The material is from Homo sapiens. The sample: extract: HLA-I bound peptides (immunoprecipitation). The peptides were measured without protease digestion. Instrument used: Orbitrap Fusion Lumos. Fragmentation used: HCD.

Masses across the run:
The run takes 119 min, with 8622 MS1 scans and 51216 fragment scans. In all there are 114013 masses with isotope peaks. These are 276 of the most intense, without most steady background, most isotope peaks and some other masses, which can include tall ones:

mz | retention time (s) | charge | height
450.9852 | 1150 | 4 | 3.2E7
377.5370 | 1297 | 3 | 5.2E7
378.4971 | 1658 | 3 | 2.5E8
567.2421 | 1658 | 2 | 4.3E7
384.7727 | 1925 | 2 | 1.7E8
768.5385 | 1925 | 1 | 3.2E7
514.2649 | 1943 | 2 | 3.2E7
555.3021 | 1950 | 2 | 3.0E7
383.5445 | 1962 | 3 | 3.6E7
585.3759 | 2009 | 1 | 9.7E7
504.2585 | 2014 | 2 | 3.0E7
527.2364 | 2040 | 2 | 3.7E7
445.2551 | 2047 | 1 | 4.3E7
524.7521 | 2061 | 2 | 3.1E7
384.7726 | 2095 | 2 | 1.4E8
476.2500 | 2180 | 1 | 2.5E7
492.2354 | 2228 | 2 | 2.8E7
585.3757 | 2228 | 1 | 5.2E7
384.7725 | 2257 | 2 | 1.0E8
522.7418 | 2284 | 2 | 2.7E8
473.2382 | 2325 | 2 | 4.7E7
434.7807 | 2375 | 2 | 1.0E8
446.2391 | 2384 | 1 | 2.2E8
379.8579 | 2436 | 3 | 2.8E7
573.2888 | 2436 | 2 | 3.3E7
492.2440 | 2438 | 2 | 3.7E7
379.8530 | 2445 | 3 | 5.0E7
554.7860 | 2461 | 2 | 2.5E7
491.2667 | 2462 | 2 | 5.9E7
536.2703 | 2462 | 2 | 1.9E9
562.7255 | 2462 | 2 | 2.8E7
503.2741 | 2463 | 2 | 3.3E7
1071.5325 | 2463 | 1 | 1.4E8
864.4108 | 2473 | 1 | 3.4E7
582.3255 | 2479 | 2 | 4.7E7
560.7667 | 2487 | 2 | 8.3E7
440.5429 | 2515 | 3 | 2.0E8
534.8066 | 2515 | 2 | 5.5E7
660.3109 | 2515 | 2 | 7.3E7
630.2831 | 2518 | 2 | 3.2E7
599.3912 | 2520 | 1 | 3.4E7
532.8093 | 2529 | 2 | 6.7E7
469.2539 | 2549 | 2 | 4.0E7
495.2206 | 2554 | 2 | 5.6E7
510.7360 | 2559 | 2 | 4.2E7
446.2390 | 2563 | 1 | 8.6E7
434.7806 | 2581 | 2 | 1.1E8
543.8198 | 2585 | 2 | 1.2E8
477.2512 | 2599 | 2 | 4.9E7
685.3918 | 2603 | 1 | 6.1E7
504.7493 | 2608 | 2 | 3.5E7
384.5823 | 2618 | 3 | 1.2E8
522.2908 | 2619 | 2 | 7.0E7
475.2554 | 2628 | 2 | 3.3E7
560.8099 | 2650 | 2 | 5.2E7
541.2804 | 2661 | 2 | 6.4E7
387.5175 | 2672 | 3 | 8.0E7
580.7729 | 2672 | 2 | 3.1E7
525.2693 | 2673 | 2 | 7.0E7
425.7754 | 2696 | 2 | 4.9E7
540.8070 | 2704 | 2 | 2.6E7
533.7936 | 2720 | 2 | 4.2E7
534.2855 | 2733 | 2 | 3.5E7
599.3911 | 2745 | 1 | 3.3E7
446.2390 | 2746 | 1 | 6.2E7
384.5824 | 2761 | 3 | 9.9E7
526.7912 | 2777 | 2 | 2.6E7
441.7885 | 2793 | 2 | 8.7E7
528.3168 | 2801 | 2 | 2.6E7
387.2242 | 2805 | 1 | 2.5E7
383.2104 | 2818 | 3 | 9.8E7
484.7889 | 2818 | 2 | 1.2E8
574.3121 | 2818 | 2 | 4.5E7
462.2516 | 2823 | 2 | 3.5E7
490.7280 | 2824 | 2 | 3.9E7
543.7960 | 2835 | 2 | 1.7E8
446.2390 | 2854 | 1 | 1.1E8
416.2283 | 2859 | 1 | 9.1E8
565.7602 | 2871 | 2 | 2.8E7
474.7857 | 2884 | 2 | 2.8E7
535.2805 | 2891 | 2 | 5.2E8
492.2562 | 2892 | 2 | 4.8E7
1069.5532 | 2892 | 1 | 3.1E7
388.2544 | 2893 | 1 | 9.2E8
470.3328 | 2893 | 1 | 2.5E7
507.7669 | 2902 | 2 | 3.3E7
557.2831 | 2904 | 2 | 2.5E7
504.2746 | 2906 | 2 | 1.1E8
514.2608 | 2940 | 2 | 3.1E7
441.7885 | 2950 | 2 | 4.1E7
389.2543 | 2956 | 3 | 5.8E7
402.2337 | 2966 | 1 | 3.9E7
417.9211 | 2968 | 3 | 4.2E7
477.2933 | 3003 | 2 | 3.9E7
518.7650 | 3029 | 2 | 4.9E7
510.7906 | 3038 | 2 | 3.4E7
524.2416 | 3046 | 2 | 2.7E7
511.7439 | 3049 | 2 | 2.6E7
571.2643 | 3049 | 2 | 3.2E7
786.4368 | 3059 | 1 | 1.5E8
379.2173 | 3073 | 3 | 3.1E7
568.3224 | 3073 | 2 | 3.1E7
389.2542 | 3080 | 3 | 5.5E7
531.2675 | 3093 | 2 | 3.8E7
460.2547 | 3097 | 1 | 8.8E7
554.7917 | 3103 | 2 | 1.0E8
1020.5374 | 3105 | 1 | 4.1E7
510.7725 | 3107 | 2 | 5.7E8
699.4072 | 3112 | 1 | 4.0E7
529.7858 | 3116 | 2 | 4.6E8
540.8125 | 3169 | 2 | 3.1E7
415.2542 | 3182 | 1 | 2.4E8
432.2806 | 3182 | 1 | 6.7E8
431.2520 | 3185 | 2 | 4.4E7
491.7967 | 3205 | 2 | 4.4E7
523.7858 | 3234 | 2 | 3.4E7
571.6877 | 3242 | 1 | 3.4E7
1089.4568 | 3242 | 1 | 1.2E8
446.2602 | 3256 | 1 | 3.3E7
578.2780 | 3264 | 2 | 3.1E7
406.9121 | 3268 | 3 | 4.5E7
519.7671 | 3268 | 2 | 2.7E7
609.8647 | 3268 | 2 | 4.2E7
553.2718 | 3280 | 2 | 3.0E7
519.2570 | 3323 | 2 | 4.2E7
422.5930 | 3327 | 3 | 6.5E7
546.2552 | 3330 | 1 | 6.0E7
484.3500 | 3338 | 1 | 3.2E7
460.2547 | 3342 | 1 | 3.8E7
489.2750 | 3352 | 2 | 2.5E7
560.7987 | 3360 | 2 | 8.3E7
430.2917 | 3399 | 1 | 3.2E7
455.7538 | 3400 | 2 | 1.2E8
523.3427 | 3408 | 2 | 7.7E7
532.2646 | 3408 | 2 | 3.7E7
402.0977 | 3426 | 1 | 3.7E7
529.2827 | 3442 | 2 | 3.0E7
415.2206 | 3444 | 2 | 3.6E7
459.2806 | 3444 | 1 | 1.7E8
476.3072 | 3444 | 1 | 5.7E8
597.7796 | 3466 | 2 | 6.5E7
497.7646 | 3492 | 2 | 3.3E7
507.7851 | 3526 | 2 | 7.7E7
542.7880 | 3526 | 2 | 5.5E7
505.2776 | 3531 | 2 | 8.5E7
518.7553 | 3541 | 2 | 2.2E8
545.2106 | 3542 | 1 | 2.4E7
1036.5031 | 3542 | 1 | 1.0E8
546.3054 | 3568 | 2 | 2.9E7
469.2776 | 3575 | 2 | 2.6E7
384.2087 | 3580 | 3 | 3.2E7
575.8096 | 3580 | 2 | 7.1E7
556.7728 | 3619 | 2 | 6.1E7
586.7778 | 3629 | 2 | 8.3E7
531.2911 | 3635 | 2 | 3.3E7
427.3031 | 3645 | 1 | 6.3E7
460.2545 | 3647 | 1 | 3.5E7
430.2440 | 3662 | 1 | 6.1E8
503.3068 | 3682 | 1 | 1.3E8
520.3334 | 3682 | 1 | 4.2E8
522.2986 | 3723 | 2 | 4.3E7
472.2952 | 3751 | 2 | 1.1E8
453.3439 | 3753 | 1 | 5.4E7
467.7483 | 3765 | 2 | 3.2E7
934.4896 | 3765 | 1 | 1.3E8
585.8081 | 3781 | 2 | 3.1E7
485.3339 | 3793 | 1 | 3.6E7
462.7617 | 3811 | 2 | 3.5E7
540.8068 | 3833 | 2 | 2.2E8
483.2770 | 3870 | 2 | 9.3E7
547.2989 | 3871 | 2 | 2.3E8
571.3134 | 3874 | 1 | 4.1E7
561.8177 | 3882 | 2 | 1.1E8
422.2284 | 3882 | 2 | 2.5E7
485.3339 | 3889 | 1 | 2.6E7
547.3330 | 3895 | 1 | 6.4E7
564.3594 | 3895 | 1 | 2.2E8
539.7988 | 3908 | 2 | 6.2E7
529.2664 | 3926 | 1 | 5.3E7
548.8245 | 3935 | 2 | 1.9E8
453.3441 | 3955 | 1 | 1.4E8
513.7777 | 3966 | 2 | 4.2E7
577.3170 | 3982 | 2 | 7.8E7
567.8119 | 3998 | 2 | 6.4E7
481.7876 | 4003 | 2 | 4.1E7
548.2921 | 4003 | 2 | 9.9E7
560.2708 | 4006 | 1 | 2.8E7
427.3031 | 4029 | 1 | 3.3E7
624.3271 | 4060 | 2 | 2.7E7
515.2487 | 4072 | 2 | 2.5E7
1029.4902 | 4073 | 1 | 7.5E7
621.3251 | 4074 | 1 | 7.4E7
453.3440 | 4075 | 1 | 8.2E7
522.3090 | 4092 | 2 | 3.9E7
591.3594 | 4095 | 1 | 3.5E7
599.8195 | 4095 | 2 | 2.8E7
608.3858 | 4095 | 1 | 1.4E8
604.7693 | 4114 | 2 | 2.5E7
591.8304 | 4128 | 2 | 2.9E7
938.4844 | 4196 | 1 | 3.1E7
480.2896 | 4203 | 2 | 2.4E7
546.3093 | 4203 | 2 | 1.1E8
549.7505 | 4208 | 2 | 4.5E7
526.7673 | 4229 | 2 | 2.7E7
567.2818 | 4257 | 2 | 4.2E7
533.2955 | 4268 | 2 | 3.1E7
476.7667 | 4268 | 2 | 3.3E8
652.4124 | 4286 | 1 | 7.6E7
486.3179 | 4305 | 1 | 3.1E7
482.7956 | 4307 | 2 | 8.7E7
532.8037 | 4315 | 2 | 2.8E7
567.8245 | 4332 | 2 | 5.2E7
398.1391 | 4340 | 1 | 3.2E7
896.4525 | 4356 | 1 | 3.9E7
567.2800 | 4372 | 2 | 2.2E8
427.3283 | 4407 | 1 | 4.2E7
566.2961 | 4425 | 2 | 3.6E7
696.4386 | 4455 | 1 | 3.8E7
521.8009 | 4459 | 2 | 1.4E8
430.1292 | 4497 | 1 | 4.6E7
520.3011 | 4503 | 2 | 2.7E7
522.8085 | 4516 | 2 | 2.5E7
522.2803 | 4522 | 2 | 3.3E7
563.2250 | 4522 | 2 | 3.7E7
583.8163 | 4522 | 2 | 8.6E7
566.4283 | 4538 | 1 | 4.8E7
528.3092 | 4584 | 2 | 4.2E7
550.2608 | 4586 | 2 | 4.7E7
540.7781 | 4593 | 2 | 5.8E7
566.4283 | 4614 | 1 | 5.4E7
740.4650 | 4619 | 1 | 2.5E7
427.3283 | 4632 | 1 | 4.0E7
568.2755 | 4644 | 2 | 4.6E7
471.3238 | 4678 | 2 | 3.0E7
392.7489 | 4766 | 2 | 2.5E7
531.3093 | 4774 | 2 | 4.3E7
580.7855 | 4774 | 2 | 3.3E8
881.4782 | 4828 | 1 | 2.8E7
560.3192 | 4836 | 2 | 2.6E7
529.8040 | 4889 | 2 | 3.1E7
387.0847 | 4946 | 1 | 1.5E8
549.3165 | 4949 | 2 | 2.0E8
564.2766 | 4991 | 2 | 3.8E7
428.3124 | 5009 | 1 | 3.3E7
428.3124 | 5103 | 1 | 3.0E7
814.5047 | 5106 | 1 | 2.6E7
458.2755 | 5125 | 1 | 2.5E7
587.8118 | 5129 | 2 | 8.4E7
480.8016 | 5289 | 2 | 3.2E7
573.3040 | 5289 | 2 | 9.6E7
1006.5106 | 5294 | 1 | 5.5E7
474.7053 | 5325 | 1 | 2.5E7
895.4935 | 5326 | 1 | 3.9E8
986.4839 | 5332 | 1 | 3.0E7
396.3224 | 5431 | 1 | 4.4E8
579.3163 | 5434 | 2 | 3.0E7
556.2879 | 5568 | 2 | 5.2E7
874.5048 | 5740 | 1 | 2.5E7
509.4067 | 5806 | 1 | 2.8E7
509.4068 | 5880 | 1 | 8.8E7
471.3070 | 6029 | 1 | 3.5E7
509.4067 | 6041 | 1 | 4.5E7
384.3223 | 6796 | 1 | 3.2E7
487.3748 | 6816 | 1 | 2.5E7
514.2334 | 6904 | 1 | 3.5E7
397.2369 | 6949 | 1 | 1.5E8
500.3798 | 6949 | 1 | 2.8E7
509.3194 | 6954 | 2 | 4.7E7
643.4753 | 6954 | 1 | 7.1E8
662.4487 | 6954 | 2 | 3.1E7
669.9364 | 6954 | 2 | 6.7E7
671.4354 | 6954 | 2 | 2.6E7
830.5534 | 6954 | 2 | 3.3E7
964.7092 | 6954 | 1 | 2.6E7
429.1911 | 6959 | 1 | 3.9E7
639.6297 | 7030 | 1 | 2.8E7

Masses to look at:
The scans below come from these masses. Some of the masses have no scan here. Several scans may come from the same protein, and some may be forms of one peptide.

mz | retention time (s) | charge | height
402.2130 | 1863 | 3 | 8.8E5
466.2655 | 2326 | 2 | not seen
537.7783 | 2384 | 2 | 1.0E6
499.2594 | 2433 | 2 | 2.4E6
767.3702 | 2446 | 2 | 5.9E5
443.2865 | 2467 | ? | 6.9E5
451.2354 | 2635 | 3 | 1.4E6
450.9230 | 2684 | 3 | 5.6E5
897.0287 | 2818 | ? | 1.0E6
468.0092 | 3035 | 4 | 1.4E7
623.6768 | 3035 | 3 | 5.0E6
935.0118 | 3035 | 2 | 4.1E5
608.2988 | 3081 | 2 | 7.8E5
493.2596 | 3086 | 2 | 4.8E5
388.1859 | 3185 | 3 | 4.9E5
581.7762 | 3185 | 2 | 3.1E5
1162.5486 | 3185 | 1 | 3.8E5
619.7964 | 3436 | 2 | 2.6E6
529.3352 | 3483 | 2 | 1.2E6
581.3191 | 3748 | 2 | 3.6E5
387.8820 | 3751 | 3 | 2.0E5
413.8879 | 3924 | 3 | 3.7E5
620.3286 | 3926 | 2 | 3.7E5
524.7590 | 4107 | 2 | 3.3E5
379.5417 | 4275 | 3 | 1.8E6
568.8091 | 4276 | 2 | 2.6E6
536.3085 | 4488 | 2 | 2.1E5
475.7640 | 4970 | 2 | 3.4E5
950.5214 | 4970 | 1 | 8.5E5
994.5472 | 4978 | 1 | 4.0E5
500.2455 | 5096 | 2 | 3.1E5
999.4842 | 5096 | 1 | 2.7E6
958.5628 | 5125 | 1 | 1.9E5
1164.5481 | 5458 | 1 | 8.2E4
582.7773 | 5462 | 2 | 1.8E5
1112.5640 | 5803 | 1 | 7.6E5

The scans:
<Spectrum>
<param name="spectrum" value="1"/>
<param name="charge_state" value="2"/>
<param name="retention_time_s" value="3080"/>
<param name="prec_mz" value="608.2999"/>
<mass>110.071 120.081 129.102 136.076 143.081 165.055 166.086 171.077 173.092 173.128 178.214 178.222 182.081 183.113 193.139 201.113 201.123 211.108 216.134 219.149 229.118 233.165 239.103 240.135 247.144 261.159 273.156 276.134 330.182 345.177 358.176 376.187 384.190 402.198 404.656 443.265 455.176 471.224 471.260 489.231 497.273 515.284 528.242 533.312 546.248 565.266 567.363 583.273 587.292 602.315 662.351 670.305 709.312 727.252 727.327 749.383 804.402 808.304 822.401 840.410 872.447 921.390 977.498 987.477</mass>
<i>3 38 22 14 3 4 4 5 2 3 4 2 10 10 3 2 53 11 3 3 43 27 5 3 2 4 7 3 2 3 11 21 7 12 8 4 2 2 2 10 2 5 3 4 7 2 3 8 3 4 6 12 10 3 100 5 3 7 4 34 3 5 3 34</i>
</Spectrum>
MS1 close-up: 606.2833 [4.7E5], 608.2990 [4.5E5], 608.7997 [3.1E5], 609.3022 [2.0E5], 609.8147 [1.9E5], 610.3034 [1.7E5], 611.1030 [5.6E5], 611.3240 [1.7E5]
Peak labels: [(182.081, "y1"), (239.103, "y2"), (455.176, "y4"), (583.273, "y5"), (670.305, "y6"), (727.327, "y7"), (840.410, "y8"), (987.477, "y9"), (229.118, "b2"), (376.187, "b3"), (977.498, "b9"), (565.266, "y5-H2O"), (709.312, "y7-H2O"), (822.401, "y8-H2O"), (211.108, "b2-H2O"), (358.176, "b3-H2O"), (471.260, "b4-H2O"), (872.447, "b8-H2O"), (201.123, "a2"), (216.134, "int. SK"), (219.149, "int. VF-CO"), (233.165, "int. FI-CO"), (247.144, "int. VF"), (261.159, "int. FI"), (273.156, "int. GSK"), (345.177, "int. SKE"), (402.198, "int. GSKE"), (120.081, "immonium F"), (136.076, "immonium Y")]
Match: EVFIGSKESGY
Estimated confidence: confident
From: Arf-GAP with dual PH domain-containing protein 1 (ADAP1, O75689)

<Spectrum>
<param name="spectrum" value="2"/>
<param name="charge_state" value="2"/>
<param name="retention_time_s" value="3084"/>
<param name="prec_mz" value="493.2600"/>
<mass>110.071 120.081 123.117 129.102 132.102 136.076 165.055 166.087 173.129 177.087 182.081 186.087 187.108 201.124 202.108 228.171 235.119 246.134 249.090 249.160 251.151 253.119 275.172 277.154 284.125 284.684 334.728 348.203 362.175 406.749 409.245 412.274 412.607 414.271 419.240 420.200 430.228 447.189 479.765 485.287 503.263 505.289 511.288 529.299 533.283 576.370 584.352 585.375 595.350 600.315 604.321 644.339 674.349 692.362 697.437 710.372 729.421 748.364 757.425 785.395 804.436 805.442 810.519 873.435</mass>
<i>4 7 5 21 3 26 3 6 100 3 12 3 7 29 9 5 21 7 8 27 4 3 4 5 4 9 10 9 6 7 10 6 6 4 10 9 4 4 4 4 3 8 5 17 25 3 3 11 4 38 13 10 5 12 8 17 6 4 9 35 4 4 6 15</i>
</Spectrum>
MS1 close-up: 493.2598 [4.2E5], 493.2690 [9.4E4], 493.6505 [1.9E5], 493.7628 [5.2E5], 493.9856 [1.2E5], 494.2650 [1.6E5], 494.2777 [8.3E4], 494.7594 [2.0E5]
Peak labels: [(182.081, "y1"), (253.119, "y2"), (503.263, "y4"), (600.315, "y5"), (785.395, "y7"), (201.124, "b2"), (804.436, "b8"), (173.129, "a2"), (348.203, "int. PHI"), (419.240, "int. PHIA"), (420.200, "int. GQPH"), (110.071, "immonium H"), (136.076, "immonium Y")]
Match: SLGQPHIAY
Estimated confidence: confident
From: N-myc-interactor (NMI, Q13287)

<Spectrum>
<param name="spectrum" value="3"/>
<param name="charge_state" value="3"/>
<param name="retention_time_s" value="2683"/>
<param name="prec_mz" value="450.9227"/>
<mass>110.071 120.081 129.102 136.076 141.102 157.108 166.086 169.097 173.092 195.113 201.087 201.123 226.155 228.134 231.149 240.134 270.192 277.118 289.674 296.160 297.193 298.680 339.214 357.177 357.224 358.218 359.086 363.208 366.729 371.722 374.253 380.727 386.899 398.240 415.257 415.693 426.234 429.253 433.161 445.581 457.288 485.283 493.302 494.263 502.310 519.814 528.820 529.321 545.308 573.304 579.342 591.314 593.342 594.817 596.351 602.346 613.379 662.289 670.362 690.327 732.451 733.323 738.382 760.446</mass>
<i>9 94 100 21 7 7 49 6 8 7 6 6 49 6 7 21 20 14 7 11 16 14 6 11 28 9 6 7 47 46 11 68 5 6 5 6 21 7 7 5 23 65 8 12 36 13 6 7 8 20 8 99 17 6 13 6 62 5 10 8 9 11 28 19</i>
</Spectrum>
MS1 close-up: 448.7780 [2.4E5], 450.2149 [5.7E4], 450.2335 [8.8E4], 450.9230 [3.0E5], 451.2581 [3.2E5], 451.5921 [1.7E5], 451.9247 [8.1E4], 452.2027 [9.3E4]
Peak labels: [(166.086, "y1"), (494.263, "y4"), (591.314, "y5"), (296.160, "y5++"), (738.382, "y6"), (270.192, "b2"), (357.224, "b3"), (485.283, "b4"), (613.379, "b5"), (760.446, "b6"), (380.727, "b6++"), (429.253, "b7++"), (493.302, "b8++"), (528.820, "b9++"), (593.342, "b10++"), (277.118, "y2-H2O"), (573.304, "y5-H2O"), (339.214, "b3-H2O"), (596.351, "b5-NH3"), (298.680, "b5-NH3++"), (371.722, "b6-H2O++"), (519.814, "b9-H2O++"), (457.288, "a4"), (732.451, "a6"), (173.092, "int. AE-CO"), (201.087, "int. AE"), (201.123, "int. LS"), (226.155, "int. PK"), (297.193, "int. PKA"), (426.234, "int. PKAE"), (120.081, "immonium F"), (529.321, "b9++ isotope")]
Match: RLSQKFPKAEF
Estimated confidence: confident
From: Albumin (ALB, P02769, Bos taurus), a common contaminant

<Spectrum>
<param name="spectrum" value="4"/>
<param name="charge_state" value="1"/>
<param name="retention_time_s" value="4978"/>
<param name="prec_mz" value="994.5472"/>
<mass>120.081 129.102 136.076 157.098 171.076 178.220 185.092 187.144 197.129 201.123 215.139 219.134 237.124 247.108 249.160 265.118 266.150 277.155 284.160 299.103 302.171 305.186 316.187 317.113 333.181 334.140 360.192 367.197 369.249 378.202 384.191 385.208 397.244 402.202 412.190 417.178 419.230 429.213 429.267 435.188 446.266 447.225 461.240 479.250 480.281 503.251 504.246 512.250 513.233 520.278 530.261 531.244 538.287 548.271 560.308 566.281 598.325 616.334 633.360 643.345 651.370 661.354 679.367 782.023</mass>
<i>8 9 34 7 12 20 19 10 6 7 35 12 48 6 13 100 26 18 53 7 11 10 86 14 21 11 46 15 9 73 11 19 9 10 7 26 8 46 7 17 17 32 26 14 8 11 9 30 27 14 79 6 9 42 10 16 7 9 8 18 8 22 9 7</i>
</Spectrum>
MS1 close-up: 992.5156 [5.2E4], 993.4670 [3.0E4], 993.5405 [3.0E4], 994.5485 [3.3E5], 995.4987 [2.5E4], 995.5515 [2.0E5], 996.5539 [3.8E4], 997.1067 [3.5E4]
Peak labels: [(219.134, "y2"), (316.187, "y3"), (429.267, "y4"), (265.118, "b2"), (378.202, "b3"), (479.250, "b4"), (566.281, "b5"), (679.367, "b6"), (201.123, "y2-H2O"), (461.240, "b4-H2O"), (548.271, "b5-H2O"), (661.354, "b6-H2O"), (237.124, "a2"), (538.287, "a5"), (651.370, "a6"), (284.160, "int. LTS-H2O"), (302.171, "int. LTS"), (385.208, "int. SIPS"), (136.076, "immonium Y")]
Match: TYLTSIPSL
Estimated confidence: confident
From: Guanine nucleotide exchange factor DBS (MCF2L, O15068)

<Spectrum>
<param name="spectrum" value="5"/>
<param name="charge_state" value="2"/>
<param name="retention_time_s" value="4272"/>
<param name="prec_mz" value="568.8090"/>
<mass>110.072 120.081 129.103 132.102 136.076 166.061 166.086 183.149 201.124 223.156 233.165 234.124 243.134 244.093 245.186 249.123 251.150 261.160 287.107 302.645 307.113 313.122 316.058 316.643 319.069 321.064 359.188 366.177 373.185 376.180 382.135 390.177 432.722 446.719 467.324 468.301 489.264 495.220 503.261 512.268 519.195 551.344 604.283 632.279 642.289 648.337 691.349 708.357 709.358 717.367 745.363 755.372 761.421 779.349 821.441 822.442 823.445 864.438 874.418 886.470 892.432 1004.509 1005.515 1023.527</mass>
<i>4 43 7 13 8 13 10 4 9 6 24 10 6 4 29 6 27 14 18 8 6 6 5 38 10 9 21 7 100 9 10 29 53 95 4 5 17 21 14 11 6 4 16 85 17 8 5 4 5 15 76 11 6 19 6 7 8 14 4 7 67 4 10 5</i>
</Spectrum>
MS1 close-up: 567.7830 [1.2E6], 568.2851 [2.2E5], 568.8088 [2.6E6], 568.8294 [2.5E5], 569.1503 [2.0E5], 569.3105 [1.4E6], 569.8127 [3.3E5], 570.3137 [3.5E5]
Peak labels: [(132.102, "y1"), (245.186, "y2"), (886.470, "y7"), (1023.527, "y8"), (512.268, "y8++"), (251.150, "b2"), (366.177, "b3"), (495.220, "b4"), (632.279, "b5"), (316.643, "b5++"), (745.363, "b6"), (373.185, "b6++"), (892.432, "b7"), (446.719, "b7++"), (1005.515, "b8"), (503.261, "b8++"), (874.418, "b7-H2O"), (223.156, "a2"), (604.283, "a5"), (717.367, "a6"), (864.438, "a7"), (233.165, "int. LF-CO"), (261.160, "int. LF"), (382.135, "int. HDE"), (519.195, "int. HDEH"), (110.072, "immonium H"), (120.081, "immonium F")]
Match: IHDEHLFII
Estimated confidence: confident
From: Tryptophan 2,3-dioxygenase (TDO2, P48775)

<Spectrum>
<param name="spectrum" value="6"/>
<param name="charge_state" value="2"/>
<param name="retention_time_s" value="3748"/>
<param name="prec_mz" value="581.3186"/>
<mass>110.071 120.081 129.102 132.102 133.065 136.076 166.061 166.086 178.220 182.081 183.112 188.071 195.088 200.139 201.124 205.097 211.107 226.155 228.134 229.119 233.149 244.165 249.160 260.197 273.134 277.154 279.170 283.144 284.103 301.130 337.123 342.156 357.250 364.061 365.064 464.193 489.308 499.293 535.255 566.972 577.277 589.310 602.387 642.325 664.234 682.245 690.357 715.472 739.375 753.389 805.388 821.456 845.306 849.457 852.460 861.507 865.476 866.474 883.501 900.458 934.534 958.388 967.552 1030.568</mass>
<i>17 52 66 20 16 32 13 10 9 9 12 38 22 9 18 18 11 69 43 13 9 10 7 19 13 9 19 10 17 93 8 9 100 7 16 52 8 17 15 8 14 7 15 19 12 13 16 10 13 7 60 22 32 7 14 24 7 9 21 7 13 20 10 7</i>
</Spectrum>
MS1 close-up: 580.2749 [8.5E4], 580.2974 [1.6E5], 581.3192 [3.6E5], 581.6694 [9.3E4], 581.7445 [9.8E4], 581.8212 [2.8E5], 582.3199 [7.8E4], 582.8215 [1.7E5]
Peak labels: [(132.102, "y1"), (260.197, "y2"), (357.250, "y3"), (861.507, "y7"), (301.130, "b2"), (464.193, "b3"), (577.277, "b4"), (690.357, "b5"), (805.388, "b6"), (273.134, "a2"), (110.071, "immonium H"), (136.076, "immonium Y")]
Match: YHYLLDPKI
Estimated confidence: confident
From: General transcription and DNA repair factor IIH helicase subunit XPD (ERCC2, P18074)

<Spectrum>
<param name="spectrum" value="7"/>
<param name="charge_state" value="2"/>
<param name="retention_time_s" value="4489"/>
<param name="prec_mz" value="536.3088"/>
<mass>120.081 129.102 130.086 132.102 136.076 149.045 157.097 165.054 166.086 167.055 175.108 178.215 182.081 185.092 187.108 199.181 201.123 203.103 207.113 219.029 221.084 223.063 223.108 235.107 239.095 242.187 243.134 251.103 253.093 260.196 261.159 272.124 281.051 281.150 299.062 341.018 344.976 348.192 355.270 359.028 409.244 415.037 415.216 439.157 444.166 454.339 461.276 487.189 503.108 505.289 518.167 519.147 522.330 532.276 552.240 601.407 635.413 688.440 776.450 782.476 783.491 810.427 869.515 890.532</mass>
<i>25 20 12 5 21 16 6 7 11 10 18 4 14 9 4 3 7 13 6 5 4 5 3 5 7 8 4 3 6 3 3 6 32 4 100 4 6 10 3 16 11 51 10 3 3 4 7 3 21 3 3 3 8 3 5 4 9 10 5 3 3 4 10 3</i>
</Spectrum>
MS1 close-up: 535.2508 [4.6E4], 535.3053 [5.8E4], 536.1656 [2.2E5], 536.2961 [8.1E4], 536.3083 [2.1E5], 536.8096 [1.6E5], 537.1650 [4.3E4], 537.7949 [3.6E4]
Peak labels: [(182.081, "y1"), (281.150, "y2"), (409.244, "y3"), (522.330, "y4"), (635.413, "y5"), (782.476, "y6"), (869.515, "y7"), (203.103, "b2"), (890.532, "b8"), (185.092, "b2-H2O"), (272.124, "b3-H2O"), (532.276, "b5-H2O"), (175.108, "a2"), (348.192, "int. SFL"), (355.270, "int. LLK"), (454.339, "int. LLKV"), (461.276, "int. SFLL"), (120.081, "immonium F"), (136.076, "immonium Y")]
Match: TTSFLLKVY
Estimated confidence: confident
From: Complement factor H-related protein 3 (CFHR3, Q02985) (or a close relative)

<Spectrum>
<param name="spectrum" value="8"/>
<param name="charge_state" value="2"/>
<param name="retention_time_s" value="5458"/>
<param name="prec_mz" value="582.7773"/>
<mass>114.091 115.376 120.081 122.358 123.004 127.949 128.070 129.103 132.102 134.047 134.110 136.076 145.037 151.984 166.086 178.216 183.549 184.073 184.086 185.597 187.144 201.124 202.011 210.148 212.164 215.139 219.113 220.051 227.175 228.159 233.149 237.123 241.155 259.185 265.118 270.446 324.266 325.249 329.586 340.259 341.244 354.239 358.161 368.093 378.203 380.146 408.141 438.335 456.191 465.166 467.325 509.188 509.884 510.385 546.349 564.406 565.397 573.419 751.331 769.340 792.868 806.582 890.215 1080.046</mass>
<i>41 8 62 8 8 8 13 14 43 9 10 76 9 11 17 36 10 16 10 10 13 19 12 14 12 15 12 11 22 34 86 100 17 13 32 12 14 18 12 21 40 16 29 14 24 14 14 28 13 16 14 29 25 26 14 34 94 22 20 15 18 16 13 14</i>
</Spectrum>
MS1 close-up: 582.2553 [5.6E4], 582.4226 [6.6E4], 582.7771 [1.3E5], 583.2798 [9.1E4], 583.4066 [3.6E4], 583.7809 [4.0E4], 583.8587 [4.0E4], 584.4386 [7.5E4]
Peak labels: [(132.102, "y1"), (233.149, "y2"), (265.118, "b2"), (380.146, "b3"), (509.188, "b4"), (769.340, "b6"), (114.091, "y1-H2O"), (215.139, "y2-H2O"), (378.203, "y3-H2O"), (751.331, "b6-H2O"), (237.123, "a2"), (358.161, "int. DEI"), (408.141, "int. YDE"), (120.081, "immonium F"), (136.076, "immonium Y")]
Match: TYDEIFYTL
Estimated confidence: confident
From: EH domain-containing protein 1 (EHD1, Q9H4M9)

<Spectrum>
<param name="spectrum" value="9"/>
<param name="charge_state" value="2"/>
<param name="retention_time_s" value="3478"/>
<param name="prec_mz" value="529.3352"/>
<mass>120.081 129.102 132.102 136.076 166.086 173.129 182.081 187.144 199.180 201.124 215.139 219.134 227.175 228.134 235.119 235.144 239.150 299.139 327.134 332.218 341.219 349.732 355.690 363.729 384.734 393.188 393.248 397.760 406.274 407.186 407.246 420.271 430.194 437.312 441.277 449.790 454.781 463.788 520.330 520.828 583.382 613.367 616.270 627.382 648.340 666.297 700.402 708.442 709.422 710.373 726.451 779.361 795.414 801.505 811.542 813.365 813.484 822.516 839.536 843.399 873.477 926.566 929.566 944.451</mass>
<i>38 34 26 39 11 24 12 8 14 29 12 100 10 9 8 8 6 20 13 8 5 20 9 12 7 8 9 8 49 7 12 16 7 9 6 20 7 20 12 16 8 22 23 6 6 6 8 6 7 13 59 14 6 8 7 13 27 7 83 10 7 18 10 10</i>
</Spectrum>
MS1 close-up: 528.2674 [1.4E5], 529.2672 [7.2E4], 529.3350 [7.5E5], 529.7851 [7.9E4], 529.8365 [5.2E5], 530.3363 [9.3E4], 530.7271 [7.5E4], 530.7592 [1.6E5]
Peak labels: [(132.102, "y1"), (219.134, "y2"), (332.218, "y3"), (801.505, "y7"), (929.566, "y8"), (613.367, "b5"), (726.451, "b6"), (363.729, "b6++"), (839.536, "b7"), (420.271, "b7++"), (926.566, "b8"), (463.788, "b8++"), (201.124, "y2-H2O"), (239.150, "b2-H2O"), (708.442, "b6-H2O"), (709.422, "b6-NH3"), (822.516, "b7-NH3"), (454.781, "b8-H2O++"), (811.542, "a7"), (520.330, "precursor-H2O++"), (199.180, "int. LL-CO"), (227.175, "int. LL"), (520.828, "precursor-H2O++ isotope")]
Match: KQKEVLLSL
Estimated confidence: probable
Other candidates: KQVKELISL - unlikely
Another sequence also explains some of the peaks.
From: Tryptophan 2,3-dioxygenase (TDO2, P48775)

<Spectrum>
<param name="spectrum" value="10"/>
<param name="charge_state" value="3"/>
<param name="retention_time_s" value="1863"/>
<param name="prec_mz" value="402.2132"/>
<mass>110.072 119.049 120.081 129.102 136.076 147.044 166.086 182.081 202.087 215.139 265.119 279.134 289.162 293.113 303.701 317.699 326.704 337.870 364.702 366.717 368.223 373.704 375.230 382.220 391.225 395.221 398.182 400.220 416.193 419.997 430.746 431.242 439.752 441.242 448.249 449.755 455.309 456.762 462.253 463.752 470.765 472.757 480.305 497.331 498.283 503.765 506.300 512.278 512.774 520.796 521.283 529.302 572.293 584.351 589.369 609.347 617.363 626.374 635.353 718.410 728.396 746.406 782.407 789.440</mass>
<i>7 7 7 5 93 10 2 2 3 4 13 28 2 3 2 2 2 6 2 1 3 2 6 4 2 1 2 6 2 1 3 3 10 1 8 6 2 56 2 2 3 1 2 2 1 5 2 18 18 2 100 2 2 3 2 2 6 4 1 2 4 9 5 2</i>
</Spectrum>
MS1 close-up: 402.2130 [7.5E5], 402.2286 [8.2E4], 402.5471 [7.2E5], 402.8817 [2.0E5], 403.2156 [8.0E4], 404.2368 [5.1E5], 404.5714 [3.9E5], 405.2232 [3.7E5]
Peak labels: [(182.081, "y1"), (279.134, "y2"), (416.193, "y3"), (572.293, "y4"), (728.396, "y5"), (364.702, "y5++"), (400.220, "y6++"), (456.762, "y7++"), (521.283, "y8++"), (293.113, "b2"), (789.440, "b6"), (395.221, "b6++"), (463.752, "b7++"), (512.278, "b8++"), (398.182, "y3-H2O"), (782.407, "y6-NH3"), (448.249, "y7-NH3++"), (512.774, "y8-NH3++"), (503.765, "b8-NH3++"), (265.119, "a2"), (497.331, "int. IARR"), (110.072, "immonium H"), (136.076, "immonium Y")]
Match: YEIARRHPY
Estimated confidence: confident
From: Albumin (ALB, P02769, Bos taurus), a common contaminant

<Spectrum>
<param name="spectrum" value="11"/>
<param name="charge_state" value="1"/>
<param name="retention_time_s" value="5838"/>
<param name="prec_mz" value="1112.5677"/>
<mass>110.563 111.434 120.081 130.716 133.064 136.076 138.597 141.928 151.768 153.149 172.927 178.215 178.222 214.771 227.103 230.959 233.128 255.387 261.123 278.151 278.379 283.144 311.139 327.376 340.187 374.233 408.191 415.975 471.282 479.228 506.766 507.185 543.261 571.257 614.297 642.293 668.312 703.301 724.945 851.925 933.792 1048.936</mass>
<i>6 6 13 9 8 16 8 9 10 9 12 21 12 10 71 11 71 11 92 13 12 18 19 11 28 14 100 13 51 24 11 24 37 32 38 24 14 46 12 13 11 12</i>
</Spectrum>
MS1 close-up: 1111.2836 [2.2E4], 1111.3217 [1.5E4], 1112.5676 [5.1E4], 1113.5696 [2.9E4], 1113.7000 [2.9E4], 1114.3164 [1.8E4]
Peak labels: [(374.233, "y3"), (471.282, "y4"), (261.123, "b2"), (408.191, "b3"), (571.257, "b4"), (642.293, "b5"), (233.128, "a2"), (543.261, "a4"), (614.297, "a5"), (227.103, "int. PE"), (283.144, "int. YF-CO"), (311.139, "int. YF"), (340.187, "int. PEL"), (479.228, "int. FYAP"), (120.081, "immonium F"), (136.076, "immonium Y")]
Match: PYFYAPELL
Estimated confidence: confident
From: Albumin (ALB, P02769, Bos taurus), a common contaminant

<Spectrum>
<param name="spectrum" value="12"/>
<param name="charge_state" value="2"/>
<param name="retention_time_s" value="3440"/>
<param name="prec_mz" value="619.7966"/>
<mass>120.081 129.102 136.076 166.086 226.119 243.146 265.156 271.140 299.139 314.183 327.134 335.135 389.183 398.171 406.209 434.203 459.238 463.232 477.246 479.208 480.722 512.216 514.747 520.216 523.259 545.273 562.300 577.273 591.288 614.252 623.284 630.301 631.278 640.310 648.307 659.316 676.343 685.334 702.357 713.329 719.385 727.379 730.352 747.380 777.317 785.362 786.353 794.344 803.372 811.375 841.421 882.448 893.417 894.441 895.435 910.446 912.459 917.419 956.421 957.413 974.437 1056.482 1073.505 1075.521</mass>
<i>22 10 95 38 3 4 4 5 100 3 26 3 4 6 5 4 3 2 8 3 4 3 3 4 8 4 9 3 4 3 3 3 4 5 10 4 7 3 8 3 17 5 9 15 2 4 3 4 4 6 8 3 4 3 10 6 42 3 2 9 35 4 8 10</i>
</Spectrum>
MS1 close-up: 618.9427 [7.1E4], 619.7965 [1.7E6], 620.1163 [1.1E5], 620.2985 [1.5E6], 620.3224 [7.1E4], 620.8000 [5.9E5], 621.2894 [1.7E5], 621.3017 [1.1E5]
Peak labels: [(166.086, "y1"), (265.156, "y2"), (727.379, "y6"), (841.421, "y7"), (912.459, "y8"), (1075.521, "y9"), (327.134, "b2"), (398.171, "b3"), (512.216, "b4"), (640.310, "b5"), (803.372, "b6"), (917.419, "b7"), (974.437, "b8"), (1073.505, "b9"), (895.435, "y8-NH3"), (623.284, "b5-NH3"), (785.362, "b6-H2O"), (786.353, "b6-NH3"), (956.421, "b8-H2O"), (957.413, "b8-NH3"), (479.208, "b8-NH3++"), (1056.482, "b9-NH3"), (299.139, "a2"), (243.146, "int. NK"), (271.140, "int. NGV"), (314.183, "int. ANK"), (335.135, "int. YNG"), (406.209, "int. NKY"), (434.203, "int. YNGV"), (463.232, "int. KYNG"), (477.246, "int. YANK"), (120.081, "immonium F"), (136.076, "immonium Y")]
Match: YYANKYNGVF
Estimated confidence: confident
From: Albumin (ALB, P02769, Bos taurus), a common contaminant

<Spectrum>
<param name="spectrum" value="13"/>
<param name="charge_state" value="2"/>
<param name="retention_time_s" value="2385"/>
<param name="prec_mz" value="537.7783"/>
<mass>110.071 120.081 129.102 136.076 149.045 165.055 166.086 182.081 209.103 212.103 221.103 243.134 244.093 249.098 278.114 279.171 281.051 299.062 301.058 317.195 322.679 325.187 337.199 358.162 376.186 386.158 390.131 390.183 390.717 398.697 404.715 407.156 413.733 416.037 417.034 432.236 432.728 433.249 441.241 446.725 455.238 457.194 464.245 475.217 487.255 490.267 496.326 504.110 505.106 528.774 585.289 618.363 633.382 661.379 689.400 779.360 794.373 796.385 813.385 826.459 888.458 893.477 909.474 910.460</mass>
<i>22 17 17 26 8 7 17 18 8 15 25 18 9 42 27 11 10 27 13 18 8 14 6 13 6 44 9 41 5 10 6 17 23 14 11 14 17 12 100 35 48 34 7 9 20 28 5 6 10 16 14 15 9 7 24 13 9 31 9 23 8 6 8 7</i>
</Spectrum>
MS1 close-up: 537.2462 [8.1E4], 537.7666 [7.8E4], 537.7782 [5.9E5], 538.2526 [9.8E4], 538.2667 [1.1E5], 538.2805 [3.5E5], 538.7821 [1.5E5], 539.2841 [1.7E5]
Peak labels: [(166.086, "y1"), (279.171, "y2"), (490.267, "y4"), (618.363, "y5"), (689.400, "y6"), (826.459, "y7"), (413.733, "y7++"), (249.098, "b2"), (386.158, "b3"), (457.194, "b4"), (585.289, "b5"), (796.385, "b7"), (398.697, "b7++"), (909.474, "b8"), (455.238, "b8++"), (376.186, "y3-NH3"), (779.360, "b7-NH3"), (390.183, "b7-NH3++"), (446.725, "b8-NH3++"), (221.103, "a2"), (358.162, "a3"), (528.774, "precursor-H2O++"), (209.103, "int. HA"), (212.103, "int. PN"), (325.187, "int. PNI"), (337.199, "int. HAK"), (110.071, "immonium H"), (120.081, "immonium F")]
Match: (-17.03)-QHHAKPNIF
Estimated confidence: confident
From: Acyl-CoA 6-desaturase (FADS2, O95864) (or a close relative)

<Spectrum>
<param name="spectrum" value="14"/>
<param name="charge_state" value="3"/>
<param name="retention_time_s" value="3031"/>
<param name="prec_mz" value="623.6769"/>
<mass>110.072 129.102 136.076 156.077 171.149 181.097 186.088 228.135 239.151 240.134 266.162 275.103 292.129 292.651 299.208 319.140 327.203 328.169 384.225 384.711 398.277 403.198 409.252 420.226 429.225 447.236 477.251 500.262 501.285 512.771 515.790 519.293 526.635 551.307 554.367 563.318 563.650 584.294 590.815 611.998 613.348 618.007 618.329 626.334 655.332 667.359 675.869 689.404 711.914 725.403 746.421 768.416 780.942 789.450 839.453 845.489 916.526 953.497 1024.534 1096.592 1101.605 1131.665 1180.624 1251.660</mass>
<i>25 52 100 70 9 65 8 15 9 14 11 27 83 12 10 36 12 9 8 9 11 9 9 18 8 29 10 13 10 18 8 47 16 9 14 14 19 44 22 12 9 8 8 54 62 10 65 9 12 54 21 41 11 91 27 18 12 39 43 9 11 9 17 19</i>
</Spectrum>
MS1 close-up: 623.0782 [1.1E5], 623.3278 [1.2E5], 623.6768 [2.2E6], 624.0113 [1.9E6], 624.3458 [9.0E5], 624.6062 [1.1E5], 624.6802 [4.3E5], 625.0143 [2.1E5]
Peak labels: [(156.077, "y1"), (319.140, "y2"), (447.236, "y3"), (584.294, "y4"), (292.651, "y4++"), (655.332, "y5"), (328.169, "y5++"), (768.416, "y6"), (384.711, "y6++"), (839.453, "y7"), (953.497, "y8"), (477.251, "y8++"), (1024.534, "y9"), (512.771, "y9++"), (1180.624, "y11"), (590.815, "y11++"), (1251.660, "y12"), (626.334, "y12++"), (675.869, "y13++"), (725.403, "y14++"), (789.450, "y15++"), (526.635, "y15+++"), (292.129, "b2"), (420.226, "b3"), (519.293, "b4"), (689.404, "b6"), (746.421, "b7"), (845.489, "b8"), (916.526, "b9"), (515.790, "b10++"), (1101.605, "b11"), (551.307, "b11++"), (429.225, "y3-H2O"), (667.359, "y13-NH3++"), (780.942, "y15-NH3++"), (275.103, "b2-NH3"), (403.198, "b3-NH3"), (501.285, "b4-H2O"), (618.007, "precursor-NH3+++"), (186.088, "int. AN"), (228.135, "int. VAG"), (266.162, "int. HK"), (327.203, "int. VVAG"), (398.277, "int. KVVA"), (500.262, "int. AHKY"), (110.072, "immonium H"), (136.076, "immonium Y")]
Match: YQKVVAGVANALAHKYH
Estimated confidence: confident
From: Hemoglobin subunit beta (HBB, P68871) (or a close relative)

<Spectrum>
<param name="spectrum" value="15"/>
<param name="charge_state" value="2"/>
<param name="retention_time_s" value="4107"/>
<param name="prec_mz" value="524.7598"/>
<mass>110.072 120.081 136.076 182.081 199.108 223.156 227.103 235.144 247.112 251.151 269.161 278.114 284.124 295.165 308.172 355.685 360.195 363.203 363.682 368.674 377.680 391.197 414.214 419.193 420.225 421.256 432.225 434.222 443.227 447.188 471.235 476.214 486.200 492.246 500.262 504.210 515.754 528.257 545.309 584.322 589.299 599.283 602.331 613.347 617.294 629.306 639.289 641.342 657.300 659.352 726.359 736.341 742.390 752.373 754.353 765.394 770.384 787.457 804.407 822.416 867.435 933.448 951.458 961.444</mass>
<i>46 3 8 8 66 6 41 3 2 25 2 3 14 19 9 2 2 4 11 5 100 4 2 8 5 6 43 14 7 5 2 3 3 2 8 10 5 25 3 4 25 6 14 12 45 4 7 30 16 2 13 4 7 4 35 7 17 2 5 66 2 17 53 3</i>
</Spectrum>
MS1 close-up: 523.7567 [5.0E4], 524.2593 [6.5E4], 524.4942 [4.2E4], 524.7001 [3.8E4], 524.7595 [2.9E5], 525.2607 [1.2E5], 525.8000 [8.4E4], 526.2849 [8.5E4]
Peak labels: [(182.081, "y1"), (295.165, "y2"), (432.225, "y3"), (545.309, "y4"), (602.331, "y5"), (765.394, "y6"), (822.416, "y7"), (951.458, "y8"), (227.103, "b2"), (284.124, "b3"), (447.188, "b4"), (504.210, "b5"), (617.294, "b6"), (754.353, "b7"), (377.680, "b7++"), (867.435, "b8"), (434.222, "b8++"), (414.214, "y3-H2O"), (933.448, "y8-H2O"), (486.200, "b5-H2O"), (599.283, "b6-H2O"), (736.341, "b7-H2O"), (368.674, "b7-H2O++"), (199.108, "a2"), (419.193, "a4"), (476.214, "a5"), (589.299, "a6"), (726.359, "a7"), (515.754, "precursor-H2O++"), (223.156, "int. IH-CO"), (251.151, "int. IH"), (278.114, "int. GYG"), (308.172, "int. GIH"), (391.197, "int. GYGI"), (421.256, "int. GIHL"), (471.235, "int. YGIH"), (110.072, "immonium H"), (136.076, "immonium Y")]
Match: PEGYGIHLY
Estimated confidence: confident
From: Complement C1s subcomponent (C1S, P09871)

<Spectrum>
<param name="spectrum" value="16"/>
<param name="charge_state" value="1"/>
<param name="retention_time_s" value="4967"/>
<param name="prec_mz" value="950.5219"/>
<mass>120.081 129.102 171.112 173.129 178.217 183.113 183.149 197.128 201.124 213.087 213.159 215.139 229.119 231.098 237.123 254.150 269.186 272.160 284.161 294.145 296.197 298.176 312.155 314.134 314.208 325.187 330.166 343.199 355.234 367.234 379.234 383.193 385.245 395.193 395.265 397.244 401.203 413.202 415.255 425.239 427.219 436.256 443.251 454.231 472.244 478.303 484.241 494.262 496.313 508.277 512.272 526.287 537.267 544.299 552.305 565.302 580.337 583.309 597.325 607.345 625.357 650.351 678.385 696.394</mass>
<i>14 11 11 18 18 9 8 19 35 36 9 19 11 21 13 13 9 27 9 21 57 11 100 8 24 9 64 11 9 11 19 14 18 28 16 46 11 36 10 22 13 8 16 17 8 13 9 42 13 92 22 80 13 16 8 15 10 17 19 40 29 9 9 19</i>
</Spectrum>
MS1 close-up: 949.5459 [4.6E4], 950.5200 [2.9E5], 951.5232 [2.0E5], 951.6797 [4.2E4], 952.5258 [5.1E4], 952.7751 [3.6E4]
Peak labels: [(237.123, "y2"), (508.277, "y5"), (231.098, "b2"), (330.166, "b3"), (443.251, "b4"), (544.299, "b5"), (425.239, "b4-H2O"), (526.287, "b5-H2O"), (625.357, "b6-H2O"), (696.394, "b7-H2O"), (415.255, "a4"), (254.150, "int. TVA-H2O"), (272.160, "int. TVA"), (296.197, "int. TVL-H2O"), (314.208, "int. TVL"), (343.199, "int. TVAA"), (385.245, "int. LTVA"), (120.081, "immonium F")]
Match: ETVLTVAAF
Estimated confidence: confident
From: Endothelial cell-specific chemotaxis regulator (ECSCR, Q19T08)

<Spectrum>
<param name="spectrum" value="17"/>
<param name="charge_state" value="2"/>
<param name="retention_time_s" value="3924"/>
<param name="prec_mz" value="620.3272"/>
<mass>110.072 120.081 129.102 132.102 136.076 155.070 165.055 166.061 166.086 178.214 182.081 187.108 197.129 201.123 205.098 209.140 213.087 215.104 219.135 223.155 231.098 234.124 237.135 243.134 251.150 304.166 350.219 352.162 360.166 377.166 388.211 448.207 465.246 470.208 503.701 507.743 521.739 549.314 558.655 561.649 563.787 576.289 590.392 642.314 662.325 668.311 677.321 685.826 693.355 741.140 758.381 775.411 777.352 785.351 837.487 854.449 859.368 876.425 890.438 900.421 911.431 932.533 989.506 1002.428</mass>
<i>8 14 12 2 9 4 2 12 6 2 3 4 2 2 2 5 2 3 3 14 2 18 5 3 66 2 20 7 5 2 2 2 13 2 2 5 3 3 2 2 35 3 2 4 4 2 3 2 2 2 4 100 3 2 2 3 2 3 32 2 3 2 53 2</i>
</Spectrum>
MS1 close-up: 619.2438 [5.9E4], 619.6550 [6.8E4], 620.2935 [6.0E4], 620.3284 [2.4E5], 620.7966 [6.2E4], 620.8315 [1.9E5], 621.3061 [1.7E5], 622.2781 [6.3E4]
Peak labels: [(132.102, "y1"), (549.314, "y4"), (775.411, "y6"), (388.211, "y6++"), (890.438, "y7"), (989.506, "y8"), (563.787, "y9++"), (251.150, "b2"), (350.219, "b3"), (465.246, "b4"), (758.381, "y6-NH3"), (223.155, "a2"), (187.108, "int. VD-CO"), (209.140, "int. HV-CO"), (213.087, "int. DP"), (215.104, "int. VD"), (237.135, "int. HV"), (352.162, "int. HVD"), (110.072, "immonium H"), (120.081, "immonium F")]
Match: LHVDPENFRL
Estimated confidence: confident
From: Hemoglobin subunit beta (HBB, P68871) (or a close relative)

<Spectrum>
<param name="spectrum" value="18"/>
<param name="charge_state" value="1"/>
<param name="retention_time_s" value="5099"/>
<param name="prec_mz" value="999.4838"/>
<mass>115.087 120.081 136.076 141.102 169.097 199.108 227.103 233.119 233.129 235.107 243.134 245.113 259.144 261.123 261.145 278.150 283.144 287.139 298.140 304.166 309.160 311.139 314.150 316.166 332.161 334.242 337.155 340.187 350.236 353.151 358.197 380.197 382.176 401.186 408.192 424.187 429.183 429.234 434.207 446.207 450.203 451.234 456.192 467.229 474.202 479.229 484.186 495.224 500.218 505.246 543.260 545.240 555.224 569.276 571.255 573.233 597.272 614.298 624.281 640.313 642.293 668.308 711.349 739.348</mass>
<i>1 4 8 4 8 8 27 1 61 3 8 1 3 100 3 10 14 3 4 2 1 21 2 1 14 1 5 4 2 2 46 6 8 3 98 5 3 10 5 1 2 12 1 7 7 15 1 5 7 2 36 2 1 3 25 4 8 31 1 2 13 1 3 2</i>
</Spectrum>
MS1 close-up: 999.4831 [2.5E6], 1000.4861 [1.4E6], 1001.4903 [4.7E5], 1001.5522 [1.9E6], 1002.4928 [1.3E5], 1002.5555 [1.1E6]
Against scan 11, the neutral mass is about 113.08 Da lighter. Recurring here: scan 11's b2, b3, b4 and b5. Shifted by that mass: scan 11's y3 to 261.145 (y2 here), y4 to 358.197 (y3 here).
Peak labels: [(261.145, "y2"), (358.197, "y3"), (429.234, "y4"), (261.123, "b2"), (408.192, "b3"), (571.255, "b4"), (642.293, "b5"), (739.348, "b6"), (243.134, "y2-H2O"), (340.187, "y3-H2O"), (624.281, "b5-H2O"), (233.129, "a2"), (380.197, "a3"), (543.260, "a4"), (614.298, "a5"), (711.349, "a6"), (141.102, "int. AP-CO"), (169.097, "int. AP"), (199.108, "int. PE-CO"), (227.103, "int. PE"), (235.107, "int. YA"), (283.144, "int. YF-CO"), (298.140, "int. APE"), (311.139, "int. YF"), (332.161, "int. YAP"), (382.176, "int. FYA"), (474.202, "int. YFY"), (479.229, "int. FYAP"), (545.240, "int. YFYA"), (120.081, "immonium F"), (136.076, "immonium Y")]
Match: PYFYAPEL
Estimated confidence: confident
From: Albumin (ALB, P02769, Bos taurus), a common contaminant

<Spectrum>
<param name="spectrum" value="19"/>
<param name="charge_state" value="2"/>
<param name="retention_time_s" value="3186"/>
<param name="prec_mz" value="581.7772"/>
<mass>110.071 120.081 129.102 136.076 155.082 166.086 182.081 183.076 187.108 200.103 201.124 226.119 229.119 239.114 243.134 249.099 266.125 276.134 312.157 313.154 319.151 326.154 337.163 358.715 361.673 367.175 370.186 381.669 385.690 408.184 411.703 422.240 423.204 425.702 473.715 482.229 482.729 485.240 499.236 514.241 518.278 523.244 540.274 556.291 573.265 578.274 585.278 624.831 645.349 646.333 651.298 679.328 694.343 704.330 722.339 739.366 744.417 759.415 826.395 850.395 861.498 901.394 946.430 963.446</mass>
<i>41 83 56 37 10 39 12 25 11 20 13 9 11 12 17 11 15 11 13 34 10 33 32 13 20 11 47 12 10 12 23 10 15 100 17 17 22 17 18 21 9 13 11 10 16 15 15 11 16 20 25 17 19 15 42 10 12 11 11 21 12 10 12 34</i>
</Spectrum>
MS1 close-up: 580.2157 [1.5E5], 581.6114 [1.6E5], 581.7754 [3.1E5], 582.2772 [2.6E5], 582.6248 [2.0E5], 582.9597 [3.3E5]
Peak labels: [(166.086, "y1"), (313.154, "y2"), (578.274, "y4"), (679.328, "y5"), (826.395, "y6"), (963.446, "y7"), (482.229, "y7++"), (200.103, "b2"), (337.163, "b3"), (585.278, "b5"), (722.339, "b6"), (361.673, "b6++"), (850.395, "b7"), (425.702, "b7++"), (499.236, "b8++"), (423.204, "y3-H2O"), (946.430, "y7-NH3"), (473.715, "y7-NH3++"), (183.076, "b2-NH3"), (319.151, "b3-H2O"), (704.330, "b6-H2O"), (694.343, "a6"), (573.265, "precursor-NH3++"), (239.114, "int. TH"), (266.125, "int. QH"), (276.134, "int. QF"), (367.175, "int. THQ"), (514.241, "int. QHFT"), (523.244, "int. HFTH"), (110.071, "immonium H"), (120.081, "immonium F")]
Match: AQHFTHQFF
Estimated confidence: confident
From: Prostaglandin G/H synthase 1 (PTGS1, P23219) (or a close relative)

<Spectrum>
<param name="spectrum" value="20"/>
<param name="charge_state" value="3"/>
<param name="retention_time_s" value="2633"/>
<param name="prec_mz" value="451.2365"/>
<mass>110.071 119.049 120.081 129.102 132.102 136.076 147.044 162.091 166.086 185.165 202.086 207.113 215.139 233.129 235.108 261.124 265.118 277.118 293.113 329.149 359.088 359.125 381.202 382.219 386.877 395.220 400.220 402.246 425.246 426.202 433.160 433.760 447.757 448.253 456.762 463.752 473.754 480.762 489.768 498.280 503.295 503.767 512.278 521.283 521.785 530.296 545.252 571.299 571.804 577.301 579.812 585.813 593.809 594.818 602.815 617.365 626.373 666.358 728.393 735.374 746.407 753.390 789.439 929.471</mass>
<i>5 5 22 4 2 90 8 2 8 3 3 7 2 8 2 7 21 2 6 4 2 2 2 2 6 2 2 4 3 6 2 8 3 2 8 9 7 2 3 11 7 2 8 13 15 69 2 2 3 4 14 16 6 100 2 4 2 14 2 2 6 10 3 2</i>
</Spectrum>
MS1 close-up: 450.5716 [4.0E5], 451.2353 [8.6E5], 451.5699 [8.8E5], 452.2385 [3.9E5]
Compared with scan 10, this peptide measures about 147.07 Da heavier. Shared peaks include that scan's b2, b6, b6++, b7++ and b8++. Moved by the same mass, divided by the ion's charge: that scan's y1 to 329.149 (y2 here), y2 to 426.202 (y3 here), y6++ to 473.754 (y7++ here), y7++ to 530.296 (y8++ here), y8++ to 594.818 (y9++ here).
Peak labels: [(166.086, "y1"), (329.149, "y2"), (426.202, "y3"), (473.754, "y7++"), (530.296, "y8++"), (594.818, "y9++"), (293.113, "b2"), (789.439, "b6"), (395.220, "b6++"), (463.752, "b7++"), (512.278, "b8++"), (593.809, "b9++"), (545.252, "y4-H2O"), (929.471, "y7-NH3"), (521.785, "y8-NH3++"), (585.813, "y9-H2O++"), (503.767, "b8-NH3++"), (265.118, "a2"), (233.129, "int. PY-CO"), (261.124, "int. PY"), (110.071, "immonium H"), (120.081, "immonium F"), (136.076, "immonium Y")]
Match: YEIARRHPYF
Estimated confidence: confident
From: Albumin (ALB, P02769, Bos taurus), a common contaminant

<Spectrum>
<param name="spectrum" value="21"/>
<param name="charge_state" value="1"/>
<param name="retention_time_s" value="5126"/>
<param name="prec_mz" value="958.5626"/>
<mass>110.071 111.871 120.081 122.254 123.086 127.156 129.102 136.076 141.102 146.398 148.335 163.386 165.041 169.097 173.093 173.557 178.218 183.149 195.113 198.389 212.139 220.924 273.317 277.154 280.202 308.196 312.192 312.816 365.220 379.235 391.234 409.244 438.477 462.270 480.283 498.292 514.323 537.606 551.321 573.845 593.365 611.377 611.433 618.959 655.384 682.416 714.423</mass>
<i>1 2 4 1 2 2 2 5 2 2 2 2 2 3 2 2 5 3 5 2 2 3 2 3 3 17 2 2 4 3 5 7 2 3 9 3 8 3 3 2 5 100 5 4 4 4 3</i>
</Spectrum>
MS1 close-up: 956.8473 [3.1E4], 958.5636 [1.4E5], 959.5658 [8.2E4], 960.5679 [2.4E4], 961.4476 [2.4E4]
Peak labels: [(514.323, "y5"), (611.377, "y6"), (682.416, "y7"), (277.154, "b2"), (655.384, "b6"), (593.365, "y6-H2O"), (141.102, "int. AP-CO"), (169.097, "int. AP"), (173.093, "int. TA"), (195.113, "int. PP"), (308.196, "int. PPI"), (312.192, "int. PIT"), (379.235, "int. LAPP"), (409.244, "int. PPIT"), (480.283, "int. PPITA"), (136.076, "immonium Y")]
Match: YLAPPITAL
Estimated confidence: confident
From: Sodium/glucose cotransporter 4 (SLC5A9, Q2M3M2)

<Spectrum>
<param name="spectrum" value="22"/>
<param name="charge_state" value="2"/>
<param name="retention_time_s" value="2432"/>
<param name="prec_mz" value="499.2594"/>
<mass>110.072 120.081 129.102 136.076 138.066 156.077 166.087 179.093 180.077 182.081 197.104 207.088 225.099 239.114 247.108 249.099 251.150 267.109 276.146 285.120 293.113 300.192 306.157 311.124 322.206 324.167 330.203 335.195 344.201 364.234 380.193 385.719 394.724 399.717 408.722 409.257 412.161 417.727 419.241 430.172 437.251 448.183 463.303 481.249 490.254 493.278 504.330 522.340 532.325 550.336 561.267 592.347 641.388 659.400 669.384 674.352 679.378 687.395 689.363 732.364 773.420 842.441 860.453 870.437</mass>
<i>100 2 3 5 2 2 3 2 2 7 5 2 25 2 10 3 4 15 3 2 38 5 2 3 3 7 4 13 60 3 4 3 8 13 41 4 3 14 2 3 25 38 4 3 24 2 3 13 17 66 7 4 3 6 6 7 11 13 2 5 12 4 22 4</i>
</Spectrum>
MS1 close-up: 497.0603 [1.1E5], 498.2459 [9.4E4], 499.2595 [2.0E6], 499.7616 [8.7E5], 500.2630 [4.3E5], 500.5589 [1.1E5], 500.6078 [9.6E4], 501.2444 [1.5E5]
Peak labels: [(182.081, "y1"), (311.124, "y2"), (448.183, "y3"), (561.267, "y4"), (674.352, "y5"), (773.420, "y6"), (860.453, "y7"), (225.099, "b2"), (324.167, "b3"), (437.251, "b4"), (550.336, "b5"), (687.395, "b6"), (344.201, "b6++"), (408.722, "b7++"), (293.113, "y2-H2O"), (430.172, "y3-H2O"), (842.441, "y7-H2O"), (207.088, "b2-H2O"), (306.157, "b3-H2O"), (419.241, "b4-H2O"), (532.325, "b5-H2O"), (669.384, "b6-H2O"), (335.195, "b6-H2O++"), (399.717, "b7-H2O++"), (197.104, "a2"), (409.257, "a4"), (522.340, "a5"), (659.400, "a6"), (490.254, "precursor-H2O++"), (239.114, "int. HE-CO"), (249.099, "int. HE-H2O"), (251.150, "int. IH"), (267.109, "int. HE"), (300.192, "int. SVL"), (364.234, "int. LIH"), (380.193, "int. IHE"), (463.303, "int. VLIH"), (493.278, "int. LIHE"), (110.072, "immonium H"), (136.076, "immonium Y")]
Match: HSVLIHEY
Estimated confidence: confident
From: Eukaryotic translation initiation factor 3 subunit F (EIF3F, O00303)

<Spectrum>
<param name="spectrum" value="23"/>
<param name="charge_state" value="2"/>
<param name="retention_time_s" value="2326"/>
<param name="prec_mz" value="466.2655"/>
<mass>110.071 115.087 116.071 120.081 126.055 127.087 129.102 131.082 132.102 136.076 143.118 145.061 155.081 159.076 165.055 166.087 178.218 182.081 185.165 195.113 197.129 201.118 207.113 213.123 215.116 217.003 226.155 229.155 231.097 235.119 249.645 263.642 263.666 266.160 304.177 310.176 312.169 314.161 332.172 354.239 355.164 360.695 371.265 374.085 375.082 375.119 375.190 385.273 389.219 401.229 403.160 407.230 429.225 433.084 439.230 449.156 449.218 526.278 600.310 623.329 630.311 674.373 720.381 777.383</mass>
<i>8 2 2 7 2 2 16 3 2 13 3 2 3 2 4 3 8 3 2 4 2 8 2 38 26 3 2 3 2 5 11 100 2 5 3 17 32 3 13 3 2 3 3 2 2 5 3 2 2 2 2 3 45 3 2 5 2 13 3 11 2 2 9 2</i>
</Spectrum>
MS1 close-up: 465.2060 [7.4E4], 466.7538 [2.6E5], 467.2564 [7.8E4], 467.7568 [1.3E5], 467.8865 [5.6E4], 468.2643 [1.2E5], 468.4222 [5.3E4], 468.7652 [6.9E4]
Peak labels: -
Match: none found

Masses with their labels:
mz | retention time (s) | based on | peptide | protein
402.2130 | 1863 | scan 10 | YEIARRHPY | ALB of Bos taurus, a contaminant
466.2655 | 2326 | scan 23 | not assigned | -
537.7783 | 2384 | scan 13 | (-17.03)-QHHAKPNIF | FADS2 (or a close relative)
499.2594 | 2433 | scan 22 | HSVLIHEY | EIF3F
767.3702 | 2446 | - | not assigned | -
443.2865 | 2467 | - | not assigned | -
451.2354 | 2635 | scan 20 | YEIARRHPYF | ALB of Bos taurus, a contaminant
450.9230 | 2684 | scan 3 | RLSQKFPKAEF | ALB of Bos taurus, a contaminant
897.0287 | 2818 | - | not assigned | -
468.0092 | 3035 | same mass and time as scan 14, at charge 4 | YQKVVAGVANALAHKYH | HBB (or a close relative)
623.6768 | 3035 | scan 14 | YQKVVAGVANALAHKYH | HBB (or a close relative)
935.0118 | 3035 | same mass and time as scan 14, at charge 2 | YQKVVAGVANALAHKYH | HBB (or a close relative)
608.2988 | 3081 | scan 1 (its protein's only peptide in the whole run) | EVFIGSKESGY | ADAP1 (rests on one peptide)
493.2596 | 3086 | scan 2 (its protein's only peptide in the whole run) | SLGQPHIAY | NMI (rests on one peptide)
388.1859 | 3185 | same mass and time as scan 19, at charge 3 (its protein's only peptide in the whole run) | AQHFTHQFF | PTGS1 (or a close relative) (rests on one peptide)
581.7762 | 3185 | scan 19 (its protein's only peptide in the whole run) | AQHFTHQFF | PTGS1 (or a close relative) (rests on one peptide)
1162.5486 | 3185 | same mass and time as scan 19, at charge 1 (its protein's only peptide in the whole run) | AQHFTHQFF | PTGS1 (or a close relative) (rests on one peptide)
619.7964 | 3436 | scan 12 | YYANKYNGVF | ALB of Bos taurus, a contaminant
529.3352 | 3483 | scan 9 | KQKEVLLSL | TDO2
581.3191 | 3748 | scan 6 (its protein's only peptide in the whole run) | YHYLLDPKI | ERCC2 (rests on one peptide)
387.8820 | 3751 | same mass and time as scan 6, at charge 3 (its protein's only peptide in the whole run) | YHYLLDPKI | ERCC2 (rests on one peptide)
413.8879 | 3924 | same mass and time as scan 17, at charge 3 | LHVDPENFRL | HBB (or a close relative)
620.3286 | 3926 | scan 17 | LHVDPENFRL | HBB (or a close relative)
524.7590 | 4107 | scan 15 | PEGYGIHLY | C1S
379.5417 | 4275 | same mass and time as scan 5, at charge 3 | IHDEHLFII | TDO2
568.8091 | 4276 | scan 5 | IHDEHLFII | TDO2
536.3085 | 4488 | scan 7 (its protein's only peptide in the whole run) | TTSFLLKVY | CFHR3 (or a close relative) (rests on one peptide)
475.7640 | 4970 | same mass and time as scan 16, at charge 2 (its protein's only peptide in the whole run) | ETVLTVAAF | ECSCR (rests on one peptide)
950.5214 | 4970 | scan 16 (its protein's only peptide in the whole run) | ETVLTVAAF | ECSCR (rests on one peptide)
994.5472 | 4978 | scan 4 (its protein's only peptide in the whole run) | TYLTSIPSL | MCF2L (rests on one peptide)
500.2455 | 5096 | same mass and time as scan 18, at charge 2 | PYFYAPEL | ALB of Bos taurus, a contaminant
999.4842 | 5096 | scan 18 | PYFYAPEL | ALB of Bos taurus, a contaminant
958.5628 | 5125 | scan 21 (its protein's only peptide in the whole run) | YLAPPITAL | SLC5A9 (rests on one peptide)
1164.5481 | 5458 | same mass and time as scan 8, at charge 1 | TYDEIFYTL | EHD1
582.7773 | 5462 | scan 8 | TYDEIFYTL | EHD1
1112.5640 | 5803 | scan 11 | PYFYAPELL | ALB of Bos taurus, a contaminant

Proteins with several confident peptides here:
- Scans 3, 10, 11, 12, 18 and 20: 6 peptides of Albumin (ALB, P02769, Bos taurus), a common contaminant. These scans cover residues 163-188 and 241-251 of its 607 residues.
- Scans 5 and 9: 2 peptides of Tryptophan 2,3-dioxygenase (TDO2, P48775). These scans cover residues 66-74 and 259-267 of its 406 residues.
- Scans 14 and 17: 2 peptides of Hemoglobin subunit beta (HBB, P68871). These scans cover residues 97-106 and 131-147 of its 147 residues. Each could also come from a close relative.